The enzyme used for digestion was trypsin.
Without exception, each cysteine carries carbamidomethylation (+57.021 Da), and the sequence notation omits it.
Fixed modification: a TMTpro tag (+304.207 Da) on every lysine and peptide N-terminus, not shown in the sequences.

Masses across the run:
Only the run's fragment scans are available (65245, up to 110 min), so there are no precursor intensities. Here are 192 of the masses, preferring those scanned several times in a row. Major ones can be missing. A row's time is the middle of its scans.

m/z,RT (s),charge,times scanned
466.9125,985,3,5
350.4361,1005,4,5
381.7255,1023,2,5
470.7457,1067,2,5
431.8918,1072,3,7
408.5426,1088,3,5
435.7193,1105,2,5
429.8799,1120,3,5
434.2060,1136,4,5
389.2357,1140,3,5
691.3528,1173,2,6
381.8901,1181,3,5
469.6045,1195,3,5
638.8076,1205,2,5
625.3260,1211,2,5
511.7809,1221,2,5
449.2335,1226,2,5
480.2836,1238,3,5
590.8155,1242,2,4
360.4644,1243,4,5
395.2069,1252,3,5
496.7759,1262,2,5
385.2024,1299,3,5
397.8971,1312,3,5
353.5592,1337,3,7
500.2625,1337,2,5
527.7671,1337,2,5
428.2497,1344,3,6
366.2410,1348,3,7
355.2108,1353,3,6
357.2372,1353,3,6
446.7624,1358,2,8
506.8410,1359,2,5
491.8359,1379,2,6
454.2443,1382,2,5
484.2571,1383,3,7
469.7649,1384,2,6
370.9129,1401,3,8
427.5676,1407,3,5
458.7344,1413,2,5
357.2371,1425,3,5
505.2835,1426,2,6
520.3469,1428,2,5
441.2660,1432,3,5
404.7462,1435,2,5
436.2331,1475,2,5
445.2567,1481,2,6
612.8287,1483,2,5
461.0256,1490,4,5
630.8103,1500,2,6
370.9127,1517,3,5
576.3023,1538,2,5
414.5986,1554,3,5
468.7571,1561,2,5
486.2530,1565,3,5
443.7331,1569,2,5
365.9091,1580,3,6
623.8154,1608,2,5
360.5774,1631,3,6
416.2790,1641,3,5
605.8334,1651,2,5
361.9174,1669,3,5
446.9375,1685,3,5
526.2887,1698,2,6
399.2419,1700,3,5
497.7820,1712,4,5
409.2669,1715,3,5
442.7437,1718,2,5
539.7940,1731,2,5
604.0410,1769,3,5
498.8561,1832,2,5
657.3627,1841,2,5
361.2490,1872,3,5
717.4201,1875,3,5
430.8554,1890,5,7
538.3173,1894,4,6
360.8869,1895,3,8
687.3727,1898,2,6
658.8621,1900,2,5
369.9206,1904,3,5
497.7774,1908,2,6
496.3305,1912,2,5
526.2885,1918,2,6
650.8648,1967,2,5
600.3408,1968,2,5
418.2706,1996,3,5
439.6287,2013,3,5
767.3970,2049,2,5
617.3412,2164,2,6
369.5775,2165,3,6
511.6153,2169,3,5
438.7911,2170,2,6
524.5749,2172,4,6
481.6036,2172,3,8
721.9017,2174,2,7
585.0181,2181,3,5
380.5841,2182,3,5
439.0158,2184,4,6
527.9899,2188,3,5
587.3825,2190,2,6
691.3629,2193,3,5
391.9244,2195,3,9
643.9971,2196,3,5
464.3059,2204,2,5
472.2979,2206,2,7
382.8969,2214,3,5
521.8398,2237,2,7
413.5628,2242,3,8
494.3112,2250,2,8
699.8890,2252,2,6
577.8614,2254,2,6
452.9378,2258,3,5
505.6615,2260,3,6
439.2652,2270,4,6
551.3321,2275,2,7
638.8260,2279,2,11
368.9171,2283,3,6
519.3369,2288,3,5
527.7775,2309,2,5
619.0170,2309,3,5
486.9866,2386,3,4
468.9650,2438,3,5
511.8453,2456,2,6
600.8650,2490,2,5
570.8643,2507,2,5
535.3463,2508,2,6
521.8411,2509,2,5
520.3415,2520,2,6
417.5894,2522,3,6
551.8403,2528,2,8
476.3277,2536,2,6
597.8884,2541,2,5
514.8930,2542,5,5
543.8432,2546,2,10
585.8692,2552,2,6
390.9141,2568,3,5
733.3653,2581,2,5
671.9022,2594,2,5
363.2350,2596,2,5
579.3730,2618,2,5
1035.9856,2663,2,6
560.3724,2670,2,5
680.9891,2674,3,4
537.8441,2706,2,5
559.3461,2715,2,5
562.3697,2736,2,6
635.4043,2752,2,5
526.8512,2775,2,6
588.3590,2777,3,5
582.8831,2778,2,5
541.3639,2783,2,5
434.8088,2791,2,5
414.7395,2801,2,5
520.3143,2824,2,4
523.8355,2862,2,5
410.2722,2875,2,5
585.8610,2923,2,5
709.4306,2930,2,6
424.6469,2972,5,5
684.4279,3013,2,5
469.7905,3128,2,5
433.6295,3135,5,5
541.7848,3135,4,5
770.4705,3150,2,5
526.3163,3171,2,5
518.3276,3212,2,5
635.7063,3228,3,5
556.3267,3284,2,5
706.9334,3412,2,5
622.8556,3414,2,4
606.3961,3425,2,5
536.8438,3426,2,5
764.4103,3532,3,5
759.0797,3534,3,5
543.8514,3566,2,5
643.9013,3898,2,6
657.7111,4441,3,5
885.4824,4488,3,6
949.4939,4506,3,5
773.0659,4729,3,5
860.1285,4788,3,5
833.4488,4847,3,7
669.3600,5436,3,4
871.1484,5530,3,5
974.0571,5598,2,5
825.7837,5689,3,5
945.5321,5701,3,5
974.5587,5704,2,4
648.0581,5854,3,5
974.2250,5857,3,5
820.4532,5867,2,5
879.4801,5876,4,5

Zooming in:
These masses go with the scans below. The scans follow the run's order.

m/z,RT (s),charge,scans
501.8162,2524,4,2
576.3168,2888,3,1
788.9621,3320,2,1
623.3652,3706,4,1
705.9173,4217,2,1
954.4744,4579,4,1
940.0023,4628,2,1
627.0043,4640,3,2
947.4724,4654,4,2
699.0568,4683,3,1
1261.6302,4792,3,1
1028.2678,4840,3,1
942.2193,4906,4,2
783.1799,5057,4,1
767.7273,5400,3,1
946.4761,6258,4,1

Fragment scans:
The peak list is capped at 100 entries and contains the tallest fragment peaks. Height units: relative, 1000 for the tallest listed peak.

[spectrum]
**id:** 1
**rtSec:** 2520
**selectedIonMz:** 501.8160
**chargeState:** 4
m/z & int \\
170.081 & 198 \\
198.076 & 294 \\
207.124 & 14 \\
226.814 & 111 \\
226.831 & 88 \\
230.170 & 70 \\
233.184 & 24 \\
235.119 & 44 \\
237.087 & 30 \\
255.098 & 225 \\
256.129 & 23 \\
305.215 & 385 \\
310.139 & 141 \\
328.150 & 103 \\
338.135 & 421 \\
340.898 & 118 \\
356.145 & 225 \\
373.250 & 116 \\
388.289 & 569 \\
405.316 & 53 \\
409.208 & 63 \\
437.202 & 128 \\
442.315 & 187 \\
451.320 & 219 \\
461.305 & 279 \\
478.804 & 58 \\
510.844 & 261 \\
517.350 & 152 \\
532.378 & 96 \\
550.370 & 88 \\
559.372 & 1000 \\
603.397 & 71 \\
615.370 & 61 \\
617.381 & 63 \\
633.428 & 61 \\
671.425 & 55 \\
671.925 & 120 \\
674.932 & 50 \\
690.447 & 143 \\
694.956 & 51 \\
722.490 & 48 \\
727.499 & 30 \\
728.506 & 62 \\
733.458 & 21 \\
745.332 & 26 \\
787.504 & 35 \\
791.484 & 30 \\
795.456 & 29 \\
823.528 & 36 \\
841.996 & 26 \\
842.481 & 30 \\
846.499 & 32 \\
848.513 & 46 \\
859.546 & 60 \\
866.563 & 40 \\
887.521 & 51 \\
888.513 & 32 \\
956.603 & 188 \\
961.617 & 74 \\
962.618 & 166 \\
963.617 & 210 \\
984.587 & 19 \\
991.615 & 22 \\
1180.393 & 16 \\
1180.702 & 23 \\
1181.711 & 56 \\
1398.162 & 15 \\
Best candidate: unassigned

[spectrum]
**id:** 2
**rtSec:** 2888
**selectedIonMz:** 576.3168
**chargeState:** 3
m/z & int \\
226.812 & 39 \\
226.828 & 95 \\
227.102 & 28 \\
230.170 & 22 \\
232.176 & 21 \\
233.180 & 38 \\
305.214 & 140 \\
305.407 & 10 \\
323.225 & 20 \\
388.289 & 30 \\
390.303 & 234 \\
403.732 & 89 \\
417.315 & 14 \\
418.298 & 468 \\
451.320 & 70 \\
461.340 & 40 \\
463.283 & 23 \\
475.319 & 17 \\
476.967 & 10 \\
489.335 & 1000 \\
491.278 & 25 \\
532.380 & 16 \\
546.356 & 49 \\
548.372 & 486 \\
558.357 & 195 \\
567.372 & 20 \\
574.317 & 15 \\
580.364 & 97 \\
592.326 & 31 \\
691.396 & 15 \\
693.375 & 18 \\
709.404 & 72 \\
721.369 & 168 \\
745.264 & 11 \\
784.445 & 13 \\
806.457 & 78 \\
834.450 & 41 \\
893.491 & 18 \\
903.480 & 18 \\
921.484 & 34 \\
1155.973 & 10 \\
Best candidate: GETQ(+0.98)LSPEEK
Confidence: firm, 99%
Lower-ranked matches: none found
Assigned peaks:
b4: 721.369
tag ion: 305.214
y2: 580.364
y4++: 403.732
y4: 806.457
y3: 709.404
y1: 451.320
b5: 834.450
b6: 921.484
b3: 592.326
b2: 491.278
a2: 463.283
a4: 693.375
b6-H2O: 903.480
y5: 893.491
y3-H2O: 691.396
b3-H2O: 574.317

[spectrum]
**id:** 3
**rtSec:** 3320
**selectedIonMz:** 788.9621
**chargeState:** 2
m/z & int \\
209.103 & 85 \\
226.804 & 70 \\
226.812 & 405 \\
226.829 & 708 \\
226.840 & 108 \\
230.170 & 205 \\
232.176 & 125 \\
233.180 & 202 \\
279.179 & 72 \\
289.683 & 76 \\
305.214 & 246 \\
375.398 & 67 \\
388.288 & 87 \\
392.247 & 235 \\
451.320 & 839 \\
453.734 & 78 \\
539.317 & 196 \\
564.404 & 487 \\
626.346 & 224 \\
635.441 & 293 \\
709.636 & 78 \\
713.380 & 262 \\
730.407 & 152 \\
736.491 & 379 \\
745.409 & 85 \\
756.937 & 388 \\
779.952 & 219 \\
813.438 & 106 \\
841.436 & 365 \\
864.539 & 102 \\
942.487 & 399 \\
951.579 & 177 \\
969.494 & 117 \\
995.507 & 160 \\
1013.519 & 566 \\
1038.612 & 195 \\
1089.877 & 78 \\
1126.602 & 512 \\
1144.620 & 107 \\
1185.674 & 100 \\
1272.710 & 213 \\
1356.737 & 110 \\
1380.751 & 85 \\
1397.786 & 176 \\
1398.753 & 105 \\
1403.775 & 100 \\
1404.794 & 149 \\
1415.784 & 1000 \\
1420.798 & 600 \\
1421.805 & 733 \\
Best candidate: SFSSQTALK
Confidence: firm, 99%
Lower-ranked matches: none found
Assigned peaks:
y1: 451.320
b7: 1013.519
b8: 1126.602
y2: 564.404
b6: 942.487
y4: 736.491
b5: 841.436
y3: 635.441
b4: 713.380
tag ion: 305.214
b1: 392.247
b3: 626.346
p-H2O++: 779.952
b2: 539.317
y7: 1038.612
y6: 951.579
b7-H2O: 995.507
a5: 813.438
y5: 864.539
y8: 1185.674

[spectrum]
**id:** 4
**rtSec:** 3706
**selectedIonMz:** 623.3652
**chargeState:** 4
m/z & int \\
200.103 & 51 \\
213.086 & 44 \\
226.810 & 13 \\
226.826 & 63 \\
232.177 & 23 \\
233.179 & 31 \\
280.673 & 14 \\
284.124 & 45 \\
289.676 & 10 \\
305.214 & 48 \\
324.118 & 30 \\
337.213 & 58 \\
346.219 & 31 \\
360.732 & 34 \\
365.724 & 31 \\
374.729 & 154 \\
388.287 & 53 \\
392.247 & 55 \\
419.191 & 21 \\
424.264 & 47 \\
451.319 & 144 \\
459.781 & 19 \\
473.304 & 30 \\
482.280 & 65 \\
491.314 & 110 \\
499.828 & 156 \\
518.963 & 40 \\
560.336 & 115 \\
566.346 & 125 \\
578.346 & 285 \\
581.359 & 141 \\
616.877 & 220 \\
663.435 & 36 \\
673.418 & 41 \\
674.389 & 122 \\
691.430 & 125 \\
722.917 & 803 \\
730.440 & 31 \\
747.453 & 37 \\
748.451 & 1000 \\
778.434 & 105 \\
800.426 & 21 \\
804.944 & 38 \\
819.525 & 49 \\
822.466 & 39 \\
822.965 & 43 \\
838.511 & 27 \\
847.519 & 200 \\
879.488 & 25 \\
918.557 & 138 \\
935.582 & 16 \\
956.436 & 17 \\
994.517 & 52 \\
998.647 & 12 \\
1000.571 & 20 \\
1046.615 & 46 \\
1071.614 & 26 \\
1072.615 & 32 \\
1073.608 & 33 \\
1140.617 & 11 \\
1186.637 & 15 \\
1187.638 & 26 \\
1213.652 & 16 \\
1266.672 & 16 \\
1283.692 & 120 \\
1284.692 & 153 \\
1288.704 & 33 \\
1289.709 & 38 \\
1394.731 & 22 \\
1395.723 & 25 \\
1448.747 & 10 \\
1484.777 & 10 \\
Best candidate: SVSLGVAQPDAYKDK
Confidence: firm, 99%
Lower-ranked matches: none found
Assigned peaks:
b5: 748.451
y7++: 722.917
b3: 578.346
y5++: 616.877
b6: 847.519
y3++: 499.828
y1: 451.319
y4++: 581.359
b7: 918.557
y2: 566.346
b4: 691.430
y6++: 674.389
b3-H2O: 560.336
b2: 491.314
y8-NH3++: 778.434
y7+++: 482.280
b1: 392.247
internal PDAYKD: 994.517
internal AQ: 200.103
a6: 819.525
tag ion: 305.214
b8: 1046.615
internal PDA: 284.124
internal PD: 213.086
y9++ iso1: 822.965
b4-H2O: 673.418
y9++: 822.466
a4: 663.435
b5-H2O: 730.440
b2-H2O: 473.304
internal PDAYK: 879.488
y13++: 1000.571
y3: 998.647

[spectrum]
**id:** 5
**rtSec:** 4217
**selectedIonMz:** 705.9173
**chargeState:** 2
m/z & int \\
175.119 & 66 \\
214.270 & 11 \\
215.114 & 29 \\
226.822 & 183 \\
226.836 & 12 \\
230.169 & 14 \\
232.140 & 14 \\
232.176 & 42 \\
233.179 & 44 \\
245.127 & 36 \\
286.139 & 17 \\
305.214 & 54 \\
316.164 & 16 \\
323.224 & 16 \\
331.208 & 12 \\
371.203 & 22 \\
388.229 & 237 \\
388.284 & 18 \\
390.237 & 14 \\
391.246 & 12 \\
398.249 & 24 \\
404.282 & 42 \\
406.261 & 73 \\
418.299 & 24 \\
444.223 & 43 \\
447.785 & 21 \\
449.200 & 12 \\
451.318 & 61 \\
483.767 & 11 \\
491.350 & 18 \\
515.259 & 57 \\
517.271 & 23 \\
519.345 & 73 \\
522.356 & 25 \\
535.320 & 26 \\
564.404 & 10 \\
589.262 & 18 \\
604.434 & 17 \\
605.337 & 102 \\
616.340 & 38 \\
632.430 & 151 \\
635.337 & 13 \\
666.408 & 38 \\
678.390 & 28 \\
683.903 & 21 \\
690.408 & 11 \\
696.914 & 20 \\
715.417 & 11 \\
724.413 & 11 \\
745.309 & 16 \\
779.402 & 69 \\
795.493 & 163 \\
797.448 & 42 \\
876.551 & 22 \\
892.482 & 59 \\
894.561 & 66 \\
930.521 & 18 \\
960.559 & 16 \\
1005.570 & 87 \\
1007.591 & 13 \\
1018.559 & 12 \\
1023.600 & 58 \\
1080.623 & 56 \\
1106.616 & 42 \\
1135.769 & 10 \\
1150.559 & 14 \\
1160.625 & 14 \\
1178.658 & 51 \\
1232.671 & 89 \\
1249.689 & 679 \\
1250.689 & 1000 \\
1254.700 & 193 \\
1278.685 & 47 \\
Best candidate: TLLYVEGVGR
Confidence: firm, 99%
Lower-ranked matches: none found
Assigned peaks:
y4: 388.229
b4: 795.493
b3: 632.430
y9: 1005.570
b2: 519.345
b1: 406.261
y7: 779.402
y1: 175.119
b5: 894.561
y8: 892.482
b6: 1023.600
b7: 1080.623
tag ion: 305.214
y6: 616.340
y2-NH3: 215.114
y5: 517.271
b5-H2O: 876.551
y4-NH3: 371.203
p-H2O++: 696.914
a2: 491.350
a3: 604.434
internal VEG: 286.139
internal LLY: 390.237
y2: 232.140
internal YVEG: 449.200
y3: 331.208

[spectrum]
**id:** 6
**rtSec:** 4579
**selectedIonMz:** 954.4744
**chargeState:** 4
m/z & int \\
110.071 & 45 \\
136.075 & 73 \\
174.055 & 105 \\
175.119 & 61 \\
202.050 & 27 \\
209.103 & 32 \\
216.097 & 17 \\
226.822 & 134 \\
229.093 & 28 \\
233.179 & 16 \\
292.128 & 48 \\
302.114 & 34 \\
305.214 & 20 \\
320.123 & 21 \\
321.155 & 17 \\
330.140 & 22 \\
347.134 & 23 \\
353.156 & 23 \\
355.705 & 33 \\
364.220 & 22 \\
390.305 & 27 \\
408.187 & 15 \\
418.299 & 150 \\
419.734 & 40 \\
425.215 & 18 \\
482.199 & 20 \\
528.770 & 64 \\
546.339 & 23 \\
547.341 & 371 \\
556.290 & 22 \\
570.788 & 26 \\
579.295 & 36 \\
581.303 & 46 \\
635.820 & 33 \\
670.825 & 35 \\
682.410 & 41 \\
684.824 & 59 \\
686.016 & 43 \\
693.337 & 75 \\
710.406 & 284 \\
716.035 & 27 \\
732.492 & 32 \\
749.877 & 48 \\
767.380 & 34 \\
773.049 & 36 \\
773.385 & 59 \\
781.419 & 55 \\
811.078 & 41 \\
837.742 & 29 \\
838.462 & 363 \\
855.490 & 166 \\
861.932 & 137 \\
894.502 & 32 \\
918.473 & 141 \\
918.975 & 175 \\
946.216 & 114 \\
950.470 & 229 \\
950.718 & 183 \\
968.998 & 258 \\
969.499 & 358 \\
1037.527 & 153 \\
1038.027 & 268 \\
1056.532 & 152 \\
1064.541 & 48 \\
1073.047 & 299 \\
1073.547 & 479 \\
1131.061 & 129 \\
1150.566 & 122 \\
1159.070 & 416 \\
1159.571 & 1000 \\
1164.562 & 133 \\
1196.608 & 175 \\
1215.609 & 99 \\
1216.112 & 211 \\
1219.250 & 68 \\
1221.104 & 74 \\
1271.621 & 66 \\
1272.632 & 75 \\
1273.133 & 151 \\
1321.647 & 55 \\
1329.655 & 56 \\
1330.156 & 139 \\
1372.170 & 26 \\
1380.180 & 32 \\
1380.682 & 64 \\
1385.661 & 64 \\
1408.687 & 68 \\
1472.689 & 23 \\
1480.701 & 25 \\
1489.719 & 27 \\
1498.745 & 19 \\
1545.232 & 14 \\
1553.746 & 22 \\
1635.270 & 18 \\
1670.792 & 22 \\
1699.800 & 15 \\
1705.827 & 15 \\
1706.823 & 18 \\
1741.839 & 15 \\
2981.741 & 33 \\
Best candidate: LEYQW(+31.99)TNNIGDAHTIGTRPDNGMLSLGVSYR
Confidence: good, 90%
Lower-ranked matches: none found
Assigned peaks:
y22++ iso1: 1159.571
y20++ iso1: 1073.547
y22++: 1159.070
b2: 547.341
b4: 838.462
y18++ iso1: 969.499
y20++: 1073.047
b3: 710.406
y19++ iso1: 1038.027
y18++: 968.998
y23++ iso1: 1216.112
y17++ iso1: 918.975
y11: 1196.608
y19++: 1037.527
b5: 1056.532
y24++ iso1: 1273.133
b1: 418.299
y17++: 918.473
y25++ iso1: 1330.156
y16++: 861.932
y22-NH3++: 1150.566
y23++: 1215.609
y24++: 1272.632
imm Y: 136.075
y13: 1408.687
b7: 1271.621
b8: 1385.661
y26++ iso1: 1380.682
y1: 175.119
y22+++ iso1: 773.385
y25++: 1329.655
y7: 781.419
internal YQ: 292.128
y5: 581.303
imm H: 110.071
a3: 682.410
y22+++: 773.049
internal W(+31.99)T-H2O: 302.114
y8: 894.502
y26++: 1380.180
internal AH: 209.103
internal NN: 229.093
a1: 390.305
y27-NH3++: 1480.701
internal QW(+31.99): 347.134
internal TNN: 330.140
b11: 1670.792
internal W(+31.99)T: 320.123
tag ion: 305.214
b9: 1498.745
y16-NH3 iso1: 1706.823
y3: 425.215
internal TN: 216.097
y2-NH3: 321.155
b12: 1741.839
y3-NH3: 408.187
y16-NH3: 1705.827

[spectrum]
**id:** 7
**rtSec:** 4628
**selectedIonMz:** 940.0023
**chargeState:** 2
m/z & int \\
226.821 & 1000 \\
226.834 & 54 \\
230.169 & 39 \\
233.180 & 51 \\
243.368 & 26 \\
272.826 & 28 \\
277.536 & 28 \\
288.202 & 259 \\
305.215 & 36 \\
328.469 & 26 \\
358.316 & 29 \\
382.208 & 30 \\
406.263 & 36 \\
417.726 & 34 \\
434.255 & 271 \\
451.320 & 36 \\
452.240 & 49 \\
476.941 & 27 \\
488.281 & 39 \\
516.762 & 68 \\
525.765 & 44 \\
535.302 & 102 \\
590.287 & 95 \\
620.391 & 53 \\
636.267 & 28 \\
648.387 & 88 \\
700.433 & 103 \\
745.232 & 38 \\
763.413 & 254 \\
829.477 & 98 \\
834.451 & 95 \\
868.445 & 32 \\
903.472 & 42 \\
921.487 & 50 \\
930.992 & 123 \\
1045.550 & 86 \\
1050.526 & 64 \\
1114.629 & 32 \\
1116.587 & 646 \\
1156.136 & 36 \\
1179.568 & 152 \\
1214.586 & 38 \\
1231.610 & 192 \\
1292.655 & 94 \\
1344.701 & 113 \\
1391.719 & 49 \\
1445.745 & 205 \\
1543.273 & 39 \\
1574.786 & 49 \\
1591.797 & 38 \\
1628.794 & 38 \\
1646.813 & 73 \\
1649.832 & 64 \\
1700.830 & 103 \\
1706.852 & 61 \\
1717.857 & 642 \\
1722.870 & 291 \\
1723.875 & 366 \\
Best candidate: ETIDASEELVAEIR
Confidence: firm, 99%
Lower-ranked matches: none found
Assigned peaks:
y10: 1116.587
b1: 434.255
y2: 288.202
b4: 763.413
y13: 1445.745
y11: 1231.610
b8: 1179.568
p-H2O++: 930.992
y12: 1344.701
y6: 700.433
b2: 535.302
y7: 829.477
b5: 834.451
b9: 1292.655
b3: 648.387
y9: 1045.550
b7: 1050.526
a3: 620.391
b6: 921.487
b10: 1391.719
b6-H2O: 903.472
y4: 488.281
b12: 1591.797
y11-NH3: 1214.586
a1: 406.263
tag ion: 305.215

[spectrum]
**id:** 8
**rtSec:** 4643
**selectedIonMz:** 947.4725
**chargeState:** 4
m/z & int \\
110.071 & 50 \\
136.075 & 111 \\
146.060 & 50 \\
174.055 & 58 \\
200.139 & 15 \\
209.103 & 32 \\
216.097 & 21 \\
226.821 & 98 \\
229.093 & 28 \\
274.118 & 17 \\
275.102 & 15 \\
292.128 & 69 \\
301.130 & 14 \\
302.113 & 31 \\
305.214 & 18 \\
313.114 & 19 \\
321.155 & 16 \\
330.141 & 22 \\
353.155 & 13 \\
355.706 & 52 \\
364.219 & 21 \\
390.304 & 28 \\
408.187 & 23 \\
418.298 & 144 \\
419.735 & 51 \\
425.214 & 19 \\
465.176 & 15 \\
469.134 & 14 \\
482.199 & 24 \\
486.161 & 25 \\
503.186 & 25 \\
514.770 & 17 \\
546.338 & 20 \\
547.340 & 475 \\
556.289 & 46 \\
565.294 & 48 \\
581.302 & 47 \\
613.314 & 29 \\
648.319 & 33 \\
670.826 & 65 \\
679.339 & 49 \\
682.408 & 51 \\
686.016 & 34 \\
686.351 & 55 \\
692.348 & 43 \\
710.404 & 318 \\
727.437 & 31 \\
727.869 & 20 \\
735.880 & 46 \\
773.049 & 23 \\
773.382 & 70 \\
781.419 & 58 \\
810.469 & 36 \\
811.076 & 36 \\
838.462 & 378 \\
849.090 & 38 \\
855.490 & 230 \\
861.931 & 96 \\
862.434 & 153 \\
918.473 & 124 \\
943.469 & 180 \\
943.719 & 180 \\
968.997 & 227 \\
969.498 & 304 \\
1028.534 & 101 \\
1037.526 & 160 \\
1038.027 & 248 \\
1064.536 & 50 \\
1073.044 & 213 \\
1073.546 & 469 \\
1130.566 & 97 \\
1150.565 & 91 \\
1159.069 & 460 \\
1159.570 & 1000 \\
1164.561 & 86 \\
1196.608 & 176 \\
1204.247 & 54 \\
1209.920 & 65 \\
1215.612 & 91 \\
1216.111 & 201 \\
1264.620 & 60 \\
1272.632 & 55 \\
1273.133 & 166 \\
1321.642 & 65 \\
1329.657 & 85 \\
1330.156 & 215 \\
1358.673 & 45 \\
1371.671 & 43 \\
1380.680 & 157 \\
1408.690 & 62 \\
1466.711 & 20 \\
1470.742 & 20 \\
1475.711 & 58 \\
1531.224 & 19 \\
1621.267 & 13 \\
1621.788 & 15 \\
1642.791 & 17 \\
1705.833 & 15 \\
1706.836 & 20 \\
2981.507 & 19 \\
Compared with scan 6, this peptide measures about 28.01 Da lighter. Recurring here: that scan's y18++, y19++, y20++, y22++, y22+++, y23++, y24++ and y25++. Shifted by that mass: that scan's b5 to 1028.534, b9 to 1470.742, b11 to 1642.791.
Best candidate: LEYQW(+3.99)TNNIGDAHTIGTRPDNGMLSLGVSYR
Confidence: good, 90%
Lower-ranked matches: none found
Assigned peaks:
y22++ iso1: 1159.570
b2: 547.340
y20++ iso1: 1073.546
y22++: 1159.069
b4: 838.462
b3: 710.404
y18++ iso1: 969.498
y19++ iso1: 1038.027
y18++: 968.997
y25++ iso1: 1330.156
y20++: 1073.044
y23++ iso1: 1216.111
y11: 1196.608
y19++: 1037.526
y16++ iso1: 862.434
b1: 418.298
y17++: 918.473
imm Y: 136.075
b5: 1028.534
y21++: 1130.566
y16++: 861.931
y23++: 1215.612
b29+++: 1150.565
y25++: 1329.657
internal YQ: 292.128
y13: 1408.690
y7: 781.419
y24++: 1272.632
a3: 682.408
imm H: 110.071
y5: 581.302
y26-NH3++: 1371.671
a4: 810.469
internal AH: 209.103
a1: 390.304
internal NN: 229.093
internal YQW(+3.99): 482.199
y3-NH3: 408.187
y22+++: 773.049
internal TNN: 330.141
internal TN: 216.097
y16-NH3 iso1: 1706.836
y27-NH3++: 1466.711
b9: 1470.742
y3: 425.214
tag ion: 305.214
b11: 1642.791
y2-NH3: 321.155
y16-NH3: 1705.833

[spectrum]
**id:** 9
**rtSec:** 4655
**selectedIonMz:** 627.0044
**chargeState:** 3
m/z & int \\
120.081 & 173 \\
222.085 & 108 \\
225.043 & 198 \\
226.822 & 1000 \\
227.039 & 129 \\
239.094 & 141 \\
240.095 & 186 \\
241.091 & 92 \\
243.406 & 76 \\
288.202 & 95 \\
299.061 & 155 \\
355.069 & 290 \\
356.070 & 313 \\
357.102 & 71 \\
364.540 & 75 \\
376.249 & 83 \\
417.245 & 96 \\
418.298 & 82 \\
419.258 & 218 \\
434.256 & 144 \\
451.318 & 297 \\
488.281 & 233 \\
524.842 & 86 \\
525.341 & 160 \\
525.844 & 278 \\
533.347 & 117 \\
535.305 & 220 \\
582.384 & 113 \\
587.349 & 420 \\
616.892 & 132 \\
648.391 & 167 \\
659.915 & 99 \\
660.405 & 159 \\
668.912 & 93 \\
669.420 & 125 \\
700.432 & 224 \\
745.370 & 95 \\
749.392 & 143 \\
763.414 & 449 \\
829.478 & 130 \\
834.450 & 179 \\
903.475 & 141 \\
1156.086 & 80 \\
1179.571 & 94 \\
The same neutral mass as scan 7, in a different charge state and at about the same time. Recurring here: that scan's b3, b4, b5, b8, y2, y4, y6 and y7.
Best candidate: ETIDASEELVAEIR
Confidence: firm, 99%
Lower-ranked matches: none found
Assigned peaks:
b4: 763.414
y5: 587.349
y4: 488.281
y6: 700.432
b2: 535.305
b5: 834.450
b3: 648.391
b1: 434.256
b6-H2O: 903.475
y7: 829.478
y3: 417.245
y2: 288.202
b8: 1179.571

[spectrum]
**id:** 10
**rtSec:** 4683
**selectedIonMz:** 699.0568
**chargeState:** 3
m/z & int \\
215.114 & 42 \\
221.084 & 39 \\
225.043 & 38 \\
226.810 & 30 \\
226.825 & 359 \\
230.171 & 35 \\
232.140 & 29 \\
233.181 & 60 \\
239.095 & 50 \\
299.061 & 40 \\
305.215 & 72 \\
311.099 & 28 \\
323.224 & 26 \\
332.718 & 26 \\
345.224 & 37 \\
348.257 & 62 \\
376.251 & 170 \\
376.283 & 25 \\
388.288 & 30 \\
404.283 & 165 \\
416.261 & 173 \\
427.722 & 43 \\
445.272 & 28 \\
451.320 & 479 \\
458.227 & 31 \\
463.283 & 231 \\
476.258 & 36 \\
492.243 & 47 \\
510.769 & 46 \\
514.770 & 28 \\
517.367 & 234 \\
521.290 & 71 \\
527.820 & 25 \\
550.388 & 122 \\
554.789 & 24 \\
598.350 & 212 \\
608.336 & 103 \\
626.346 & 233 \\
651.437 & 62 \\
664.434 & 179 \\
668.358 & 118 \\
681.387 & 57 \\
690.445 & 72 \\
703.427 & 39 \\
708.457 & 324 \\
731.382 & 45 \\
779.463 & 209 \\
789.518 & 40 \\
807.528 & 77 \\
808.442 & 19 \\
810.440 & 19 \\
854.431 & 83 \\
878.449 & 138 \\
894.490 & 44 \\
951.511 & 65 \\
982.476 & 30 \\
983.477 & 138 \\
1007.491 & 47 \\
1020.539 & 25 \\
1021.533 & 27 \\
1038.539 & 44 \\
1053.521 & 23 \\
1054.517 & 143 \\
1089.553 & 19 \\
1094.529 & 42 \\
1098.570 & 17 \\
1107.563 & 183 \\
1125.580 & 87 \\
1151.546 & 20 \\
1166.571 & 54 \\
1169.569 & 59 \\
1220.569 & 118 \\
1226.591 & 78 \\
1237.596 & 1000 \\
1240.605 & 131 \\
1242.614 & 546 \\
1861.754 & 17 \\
Best candidate: VLFDN(+0.98)GSSYVGTVK
Confidence: firm, 99%
Lower-ranked matches: none found
Assigned peaks:
y1: 451.320
y4: 708.457
b2: 517.367
b4: 779.463
b8-H2O: 1107.563
b3: 664.434
b1: 404.283
y2: 550.388
b8: 1125.580
y5: 807.528
y4-H2O: 690.445
tag ion: 305.215
b6: 951.511
y3: 651.437
b7: 1038.539
b5: 894.490
y5-H2O: 789.518
b7-H2O iso1: 1021.533
b7-H2O: 1020.539

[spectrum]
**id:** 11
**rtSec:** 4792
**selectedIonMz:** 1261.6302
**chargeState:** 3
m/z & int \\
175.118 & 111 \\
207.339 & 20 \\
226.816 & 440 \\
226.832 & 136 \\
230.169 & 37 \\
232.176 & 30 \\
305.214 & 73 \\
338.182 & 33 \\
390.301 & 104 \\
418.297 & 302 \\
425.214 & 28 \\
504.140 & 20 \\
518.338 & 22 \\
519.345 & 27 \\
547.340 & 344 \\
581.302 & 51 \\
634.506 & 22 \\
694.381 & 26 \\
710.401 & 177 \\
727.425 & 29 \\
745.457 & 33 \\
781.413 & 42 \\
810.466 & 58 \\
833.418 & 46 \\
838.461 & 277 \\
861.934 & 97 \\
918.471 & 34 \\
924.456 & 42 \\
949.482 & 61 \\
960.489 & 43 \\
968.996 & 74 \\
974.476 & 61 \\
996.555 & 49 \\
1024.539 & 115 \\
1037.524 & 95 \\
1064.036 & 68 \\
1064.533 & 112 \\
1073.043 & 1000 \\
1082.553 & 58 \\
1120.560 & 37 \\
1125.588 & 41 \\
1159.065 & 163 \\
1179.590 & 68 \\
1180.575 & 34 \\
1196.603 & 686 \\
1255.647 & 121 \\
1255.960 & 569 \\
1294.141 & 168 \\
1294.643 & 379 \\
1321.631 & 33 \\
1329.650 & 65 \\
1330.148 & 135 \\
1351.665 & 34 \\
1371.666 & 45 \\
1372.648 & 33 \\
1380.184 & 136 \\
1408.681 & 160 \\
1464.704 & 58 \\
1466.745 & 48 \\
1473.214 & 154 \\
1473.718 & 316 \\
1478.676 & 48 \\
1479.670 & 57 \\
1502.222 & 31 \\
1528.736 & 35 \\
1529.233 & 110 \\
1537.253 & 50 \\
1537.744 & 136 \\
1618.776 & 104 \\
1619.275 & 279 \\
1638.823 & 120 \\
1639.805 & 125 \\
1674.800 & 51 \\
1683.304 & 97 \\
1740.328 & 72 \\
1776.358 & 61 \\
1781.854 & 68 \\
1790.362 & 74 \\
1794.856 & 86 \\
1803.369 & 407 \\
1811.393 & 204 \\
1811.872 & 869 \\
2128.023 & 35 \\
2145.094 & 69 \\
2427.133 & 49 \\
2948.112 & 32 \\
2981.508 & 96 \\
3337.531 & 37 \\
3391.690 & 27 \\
Compared with scan 8, the neutral mass is about 3.99 Da lighter. Shared peaks include that scan's y13, y16++, y17++, y18++, y19++, y20++, y22++ and y25++. Shifted by that mass: scan 8's b5 to 1024.539, b9 to 1466.745.
Best candidate: LEYQWTNNIGDAHTIGTRPDNGMLSLGVSYR
Confidence: firm, 99%
Lower-ranked matches: none found
Assigned peaks:
y20++: 1073.043
y11: 1196.603
p-NH3+++: 1255.960
b20++ iso1: 1294.643
b2: 547.340
y27++ iso1: 1473.718
b1: 418.297
y29++ iso1: 1619.275
b4: 838.461
b3: 710.401
b20++: 1294.141
y22++: 1159.065
y13: 1408.681
y27++: 1473.214
y28++ iso1: 1537.744
y26++: 1380.184
y25++ iso1: 1330.148
b5: 1024.539
y20-NH3++: 1064.533
y1: 175.118
y28-NH3++ iso1: 1529.233
a1: 390.301
y29++: 1618.776
y30++: 1683.304
y16++: 861.934
y19++: 1037.524
y18++: 968.996
tag ion: 305.214
y20: 2145.094
y20-H2O++: 1064.036
y11-NH3: 1179.590
y25++: 1329.650
b14++: 974.476
y27-NH3++: 1464.704
y10: 1082.553
a4: 810.466
y30-NH3++: 1674.800
y5: 581.302
y28++: 1537.253
b9: 1466.745
y15++: 833.418
y26-NH3++: 1371.666
y18-NH3++: 960.489
y7: 781.413
b6: 1125.588
y28-NH3++: 1528.736
y17++: 918.471
y2: 338.182
y3: 425.214
a2: 519.345
y6: 694.381

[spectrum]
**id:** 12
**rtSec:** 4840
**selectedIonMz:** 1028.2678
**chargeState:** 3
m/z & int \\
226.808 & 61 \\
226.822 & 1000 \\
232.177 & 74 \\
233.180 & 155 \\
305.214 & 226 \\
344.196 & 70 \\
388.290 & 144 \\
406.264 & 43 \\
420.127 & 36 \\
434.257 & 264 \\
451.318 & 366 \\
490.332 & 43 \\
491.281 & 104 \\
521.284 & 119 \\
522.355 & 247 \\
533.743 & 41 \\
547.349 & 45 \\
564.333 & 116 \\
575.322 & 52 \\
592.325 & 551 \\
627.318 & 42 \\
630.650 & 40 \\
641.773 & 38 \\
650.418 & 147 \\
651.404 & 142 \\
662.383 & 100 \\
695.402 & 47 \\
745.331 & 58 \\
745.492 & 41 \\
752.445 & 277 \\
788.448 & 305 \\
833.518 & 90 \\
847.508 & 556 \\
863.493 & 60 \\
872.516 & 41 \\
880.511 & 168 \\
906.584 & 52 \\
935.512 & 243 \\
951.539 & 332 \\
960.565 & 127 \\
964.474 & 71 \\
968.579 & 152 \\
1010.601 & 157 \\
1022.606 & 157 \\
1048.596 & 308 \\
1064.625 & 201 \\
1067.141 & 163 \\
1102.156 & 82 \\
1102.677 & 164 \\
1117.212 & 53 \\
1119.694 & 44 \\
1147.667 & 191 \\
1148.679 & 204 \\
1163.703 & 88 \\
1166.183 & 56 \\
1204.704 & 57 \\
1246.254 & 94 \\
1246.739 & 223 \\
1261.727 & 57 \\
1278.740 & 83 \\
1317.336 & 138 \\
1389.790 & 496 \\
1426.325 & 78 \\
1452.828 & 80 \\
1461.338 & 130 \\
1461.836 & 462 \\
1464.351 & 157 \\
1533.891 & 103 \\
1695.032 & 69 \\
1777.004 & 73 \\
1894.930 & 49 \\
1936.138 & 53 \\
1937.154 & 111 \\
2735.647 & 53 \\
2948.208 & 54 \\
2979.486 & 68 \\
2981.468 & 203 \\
Best candidate: EGTPVFLVGGKPEVLAQTEAK
Confidence: firm, 99%
Lower-ranked matches: none found
Assigned peaks:
b11++: 847.508
b3: 592.325
y10: 1389.790
y1: 451.318
y6: 951.539
b7: 1048.596
b5: 788.448
y4: 752.445
b1: 434.257
y2: 522.355
b6: 935.512
tag ion: 305.214
b8 iso1: 1148.679
y7: 1064.625
b8: 1147.667
y5: 880.511
p-NH3+++: 1022.606
y13++: 968.579
y3: 651.404
b13++: 960.565
a3: 564.333
y13 iso1: 1937.154
b2: 491.281
y18++: 1246.254
y8: 1163.703
b16++: 1102.156
internal PVF: 344.196
y5-NH3: 863.493
b9: 1204.704
b10: 1261.727
b17++: 1166.183
y13: 1936.138
y10++: 695.402
internal GGK: 547.349
a1: 406.264
internal GK: 490.332

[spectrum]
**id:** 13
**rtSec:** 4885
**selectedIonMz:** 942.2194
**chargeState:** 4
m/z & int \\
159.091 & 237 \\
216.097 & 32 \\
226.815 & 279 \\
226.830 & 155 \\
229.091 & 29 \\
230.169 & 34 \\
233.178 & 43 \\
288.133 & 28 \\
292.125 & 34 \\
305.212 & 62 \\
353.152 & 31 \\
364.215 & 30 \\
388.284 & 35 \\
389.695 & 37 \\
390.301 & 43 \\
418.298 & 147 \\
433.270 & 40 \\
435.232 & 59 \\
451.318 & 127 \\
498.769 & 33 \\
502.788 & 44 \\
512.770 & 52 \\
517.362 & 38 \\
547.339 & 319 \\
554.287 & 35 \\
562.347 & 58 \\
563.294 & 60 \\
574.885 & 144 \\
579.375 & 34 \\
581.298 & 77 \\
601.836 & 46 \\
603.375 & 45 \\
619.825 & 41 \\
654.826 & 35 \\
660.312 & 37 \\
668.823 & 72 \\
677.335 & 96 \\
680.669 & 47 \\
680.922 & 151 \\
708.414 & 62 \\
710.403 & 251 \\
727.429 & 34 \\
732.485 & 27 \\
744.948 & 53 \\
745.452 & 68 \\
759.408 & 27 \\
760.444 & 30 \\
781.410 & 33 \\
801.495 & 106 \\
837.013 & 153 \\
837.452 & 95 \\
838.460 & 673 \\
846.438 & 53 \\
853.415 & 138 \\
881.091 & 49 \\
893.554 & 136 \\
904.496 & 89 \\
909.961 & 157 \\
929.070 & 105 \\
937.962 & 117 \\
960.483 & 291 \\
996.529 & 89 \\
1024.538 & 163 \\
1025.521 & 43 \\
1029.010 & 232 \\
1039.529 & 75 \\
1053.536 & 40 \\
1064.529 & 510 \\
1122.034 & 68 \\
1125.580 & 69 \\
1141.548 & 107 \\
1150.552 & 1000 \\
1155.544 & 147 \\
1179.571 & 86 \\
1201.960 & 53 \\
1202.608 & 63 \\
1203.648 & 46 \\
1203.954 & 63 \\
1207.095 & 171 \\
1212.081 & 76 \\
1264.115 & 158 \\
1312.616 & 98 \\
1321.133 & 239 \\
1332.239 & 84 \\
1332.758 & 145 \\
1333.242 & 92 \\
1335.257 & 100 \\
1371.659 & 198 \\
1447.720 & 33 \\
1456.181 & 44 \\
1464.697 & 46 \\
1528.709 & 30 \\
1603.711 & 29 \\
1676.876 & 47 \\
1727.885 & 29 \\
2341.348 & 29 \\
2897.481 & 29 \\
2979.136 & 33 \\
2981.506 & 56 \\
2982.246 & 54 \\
Compared with scan 11, the neutral mass is about 17.02 Da lighter. Recurring here: that scan's b1, b2, b3, b4, b5, b6, y5 and y7. Shifted by that mass, divided by the ion's charge: that scan's y11 to 1179.571, y16++ to 853.415, y17++ to 909.961, y18++ to 960.483, y19++ to 1029.010.
Best candidate: LEYQWTNNIGDAHTIGTRPDN(-17.03)GMLSLGVSYR
Confidence: fair, 65%
Lower-ranked matches: none found
Assigned peaks:
y22++: 1150.552
b4: 838.460
y20++: 1064.529
b2: 547.339
y18++: 960.483
b3: 710.403
y25++: 1321.133
imm W: 159.091
y19++: 1029.010
y26++: 1371.659
y23++: 1207.095
b5: 1024.538
y24++: 1264.115
y17++: 909.961
b1: 418.298
y16++: 853.415
p-NH3++++: 937.962
y22-H2O++: 1141.548
y25-NH3++: 1312.616
y11: 1179.571
y5: 581.298
b6: 1125.580
y21++: 1122.034
tag ion: 305.212
y5-H2O: 563.294
y25+++: 881.091
y27++: 1464.697
y27-NH3++: 1456.181
a1: 390.301
internal YQ: 292.125
y7: 781.410
internal TN: 216.097
internal NN: 229.091
internal WT: 288.133

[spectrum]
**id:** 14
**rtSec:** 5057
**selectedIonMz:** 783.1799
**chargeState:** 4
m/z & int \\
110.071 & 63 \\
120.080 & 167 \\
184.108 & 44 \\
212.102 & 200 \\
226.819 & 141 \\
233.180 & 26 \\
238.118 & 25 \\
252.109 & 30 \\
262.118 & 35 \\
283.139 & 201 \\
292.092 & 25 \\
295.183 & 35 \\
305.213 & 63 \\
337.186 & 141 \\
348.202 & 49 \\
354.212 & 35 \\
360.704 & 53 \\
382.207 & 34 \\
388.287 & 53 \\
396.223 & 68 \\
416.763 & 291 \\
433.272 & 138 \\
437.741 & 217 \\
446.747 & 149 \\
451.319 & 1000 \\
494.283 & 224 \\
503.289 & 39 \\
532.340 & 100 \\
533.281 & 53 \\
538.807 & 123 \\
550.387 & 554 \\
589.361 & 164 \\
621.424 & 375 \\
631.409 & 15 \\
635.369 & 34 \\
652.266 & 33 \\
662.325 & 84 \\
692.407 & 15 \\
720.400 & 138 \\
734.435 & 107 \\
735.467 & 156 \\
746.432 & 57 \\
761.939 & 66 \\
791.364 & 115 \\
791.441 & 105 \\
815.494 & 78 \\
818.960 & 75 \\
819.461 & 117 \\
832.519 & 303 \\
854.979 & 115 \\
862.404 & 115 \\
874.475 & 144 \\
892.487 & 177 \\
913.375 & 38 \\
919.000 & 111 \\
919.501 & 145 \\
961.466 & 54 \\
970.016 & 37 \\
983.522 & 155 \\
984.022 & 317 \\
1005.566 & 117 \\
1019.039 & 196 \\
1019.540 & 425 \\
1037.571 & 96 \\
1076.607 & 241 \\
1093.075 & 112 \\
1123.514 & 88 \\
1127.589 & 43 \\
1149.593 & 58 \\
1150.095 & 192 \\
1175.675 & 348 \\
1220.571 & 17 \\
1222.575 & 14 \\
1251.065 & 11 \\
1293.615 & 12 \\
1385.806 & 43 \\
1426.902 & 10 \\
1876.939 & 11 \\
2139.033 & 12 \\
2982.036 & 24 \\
Best candidate: QVGMATLAVPIHNAEEAFNPNAVK
Confidence: firm, 99%
Lower-ranked matches: none found
Assigned peaks:
y1: 451.319
y2: 550.387
b17++ iso1: 1019.540
y3: 621.424
b9: 1175.675
b16++ iso1: 984.022
y5: 832.519
y5++: 416.763
b8: 1076.607
internal PNA: 283.139
internal NP: 212.102
b17++: 1019.039
b6: 892.487
imm F: 120.080
b3: 589.361
y4: 735.467
b16++: 983.522
b15++ iso1: 919.501
b6-H2O: 874.475
b1: 433.272
b4: 720.400
y7-NH3++: 538.807
b13++ iso1: 819.461
b7: 1005.566
b15++: 919.000
b5: 791.441
b2: 532.340
internal PIHNAE: 662.325
y5-NH3: 815.494
b13++: 818.960
b12++: 761.939
imm H: 110.071
tag ion: 305.213
b19++: 1149.593
internal PIHNA: 533.281
internal PIH: 348.202
internal NP-CO: 184.108
b11: 1385.806
internal FN: 262.118
internal PNAV: 382.207
internal HN: 252.109
a4: 692.407

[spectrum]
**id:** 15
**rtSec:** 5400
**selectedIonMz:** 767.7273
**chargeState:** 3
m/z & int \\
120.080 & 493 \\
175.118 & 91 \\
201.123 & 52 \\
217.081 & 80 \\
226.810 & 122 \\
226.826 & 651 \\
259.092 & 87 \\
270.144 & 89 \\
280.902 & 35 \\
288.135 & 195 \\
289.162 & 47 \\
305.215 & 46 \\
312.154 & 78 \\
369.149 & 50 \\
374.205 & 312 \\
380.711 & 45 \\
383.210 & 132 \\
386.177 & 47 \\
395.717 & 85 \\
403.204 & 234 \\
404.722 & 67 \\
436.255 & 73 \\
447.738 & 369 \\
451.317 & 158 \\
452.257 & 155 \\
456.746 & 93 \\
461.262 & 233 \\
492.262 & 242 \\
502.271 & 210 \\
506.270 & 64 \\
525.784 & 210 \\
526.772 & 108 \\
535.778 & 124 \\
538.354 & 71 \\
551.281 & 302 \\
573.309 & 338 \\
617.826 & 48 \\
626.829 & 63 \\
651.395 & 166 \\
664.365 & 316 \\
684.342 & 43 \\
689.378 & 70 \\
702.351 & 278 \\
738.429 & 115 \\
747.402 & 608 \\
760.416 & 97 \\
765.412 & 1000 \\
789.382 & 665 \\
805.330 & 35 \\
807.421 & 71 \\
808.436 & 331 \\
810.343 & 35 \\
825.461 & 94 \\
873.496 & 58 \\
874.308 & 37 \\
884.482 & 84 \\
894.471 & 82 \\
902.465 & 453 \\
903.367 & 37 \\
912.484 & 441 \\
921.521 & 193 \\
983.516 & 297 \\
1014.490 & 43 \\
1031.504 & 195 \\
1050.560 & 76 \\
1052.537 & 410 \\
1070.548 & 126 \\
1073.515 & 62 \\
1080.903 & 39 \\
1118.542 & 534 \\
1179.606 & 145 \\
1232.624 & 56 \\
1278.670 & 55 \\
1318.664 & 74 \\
Best candidate: MDLTFASLSEISEAVNNR
Confidence: firm, 99%
Lower-ranked matches: none found
Assigned peaks:
b4: 765.412
y7: 789.382
b4-H2O: 747.402
y10: 1118.542
imm F: 120.080
y8: 902.465
b5: 912.484
b7-H2O: 1052.537
y5: 573.309
b3: 664.365
b2: 551.281
b6: 983.516
y6: 702.351
y3: 403.204
y4: 502.271
y9: 1031.504
b7: 1070.548
y1: 175.118
a5: 884.482
b5-H2O: 894.471
internal SE: 217.081
y12: 1318.664
b1: 436.255
internal SL: 201.123
y3-NH3: 386.177
y2: 289.162
tag ion: 305.215
y9-NH3: 1014.490
y6-H2O: 684.342
Likely interfering peptide: TGPEAILELEHMGLPFSR, 3+, precursor 767.75. Ions: y4 506.270, b4 689.378, b5 760.416, y7 807.421, b6 873.496, y9 1073.515

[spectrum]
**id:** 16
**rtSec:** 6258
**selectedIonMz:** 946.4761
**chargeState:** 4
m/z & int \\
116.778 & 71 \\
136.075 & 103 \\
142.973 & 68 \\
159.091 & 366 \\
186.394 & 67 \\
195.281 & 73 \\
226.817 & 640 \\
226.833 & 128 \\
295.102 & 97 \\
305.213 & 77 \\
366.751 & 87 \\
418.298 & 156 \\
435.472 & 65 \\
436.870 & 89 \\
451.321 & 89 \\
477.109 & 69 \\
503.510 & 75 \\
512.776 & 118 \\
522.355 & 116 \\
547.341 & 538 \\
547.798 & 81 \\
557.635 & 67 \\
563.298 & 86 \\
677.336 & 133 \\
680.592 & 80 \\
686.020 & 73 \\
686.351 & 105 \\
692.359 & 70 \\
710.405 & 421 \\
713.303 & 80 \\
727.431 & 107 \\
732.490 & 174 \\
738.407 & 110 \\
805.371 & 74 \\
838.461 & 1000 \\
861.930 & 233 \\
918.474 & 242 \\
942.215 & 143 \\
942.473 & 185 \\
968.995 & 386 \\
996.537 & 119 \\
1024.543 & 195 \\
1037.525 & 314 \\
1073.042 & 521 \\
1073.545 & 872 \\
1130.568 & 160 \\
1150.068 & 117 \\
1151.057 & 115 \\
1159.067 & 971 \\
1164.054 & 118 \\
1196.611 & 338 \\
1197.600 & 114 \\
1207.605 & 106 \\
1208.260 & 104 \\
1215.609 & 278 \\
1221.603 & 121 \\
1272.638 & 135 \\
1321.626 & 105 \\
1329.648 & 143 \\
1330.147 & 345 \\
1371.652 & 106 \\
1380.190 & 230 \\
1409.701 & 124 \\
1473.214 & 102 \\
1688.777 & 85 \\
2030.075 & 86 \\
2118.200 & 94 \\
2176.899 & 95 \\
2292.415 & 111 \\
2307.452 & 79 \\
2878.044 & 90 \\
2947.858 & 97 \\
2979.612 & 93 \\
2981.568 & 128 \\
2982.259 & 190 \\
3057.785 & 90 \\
Same neutral mass as scan 11, at another charge, but 24 min later. Shared peaks include that scan's y17++, y18++, y19++, y20++, y22++, y25++, y26++ and y27++.
Best candidate: LEYQWTNNIGDAHTIGTRPDNGMLSLGVSYR
Confidence: firm, 99%
Lower-ranked matches: none found
Assigned peaks:
b4: 838.461
y22++: 1159.067
y20++ iso1: 1073.545
b2: 547.341
y20++: 1073.042
b3: 710.405
y18++: 968.995
imm W: 159.091
y25++ iso1: 1330.147
y11: 1196.611
y19++: 1037.525
y23++: 1215.609
y17++: 918.474
y16++: 861.930
y26++: 1380.190
b5: 1024.543
p-NH3++++ iso1: 942.473
y21++: 1130.568
b1: 418.298
y25++: 1329.648
p-NH3++++: 942.215
y24++: 1272.638
b7-H2O: 1221.603
y22-H2O++: 1150.068
y26-NH3++: 1371.652
imm Y: 136.075
y27++: 1473.214
y5-H2O: 563.298
tag ion: 305.213

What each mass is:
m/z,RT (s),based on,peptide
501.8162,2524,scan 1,unlabelled
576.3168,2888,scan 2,GETQ(+0.98)LSPEEK
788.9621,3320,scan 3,SFSSQTALK
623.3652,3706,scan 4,SVSLGVAQPDAYKDK
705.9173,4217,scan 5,TLLYVEGVGR
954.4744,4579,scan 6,LEYQW(+31.99)TNNIGDAHTIGTRPDNGMLSLGVSYR
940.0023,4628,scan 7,ETIDASEELVAEIR
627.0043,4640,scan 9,ETIDASEELVAEIR
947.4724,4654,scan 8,LEYQW(+3.99)TNNIGDAHTIGTRPDNGMLSLGVSYR
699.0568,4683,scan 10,VLFDN(+0.98)GSSYVGTVK
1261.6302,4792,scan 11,LEYQWTNNIGDAHTIGTRPDNGMLSLGVSYR
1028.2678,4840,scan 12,EGTPVFLVGGKPEVLAQTEAK
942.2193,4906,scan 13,LEYQWTNNIGDAHTIGTRPDN(-17.03)GMLSLGVSYR (uncertain)
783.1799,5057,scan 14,QVGMATLAVPIHNAEEAFNPNAVK
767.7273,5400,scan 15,MDLTFASLSEISEAVNNR
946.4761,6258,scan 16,LEYQWTNNIGDAHTIGTRPDNGMLSLGVSYR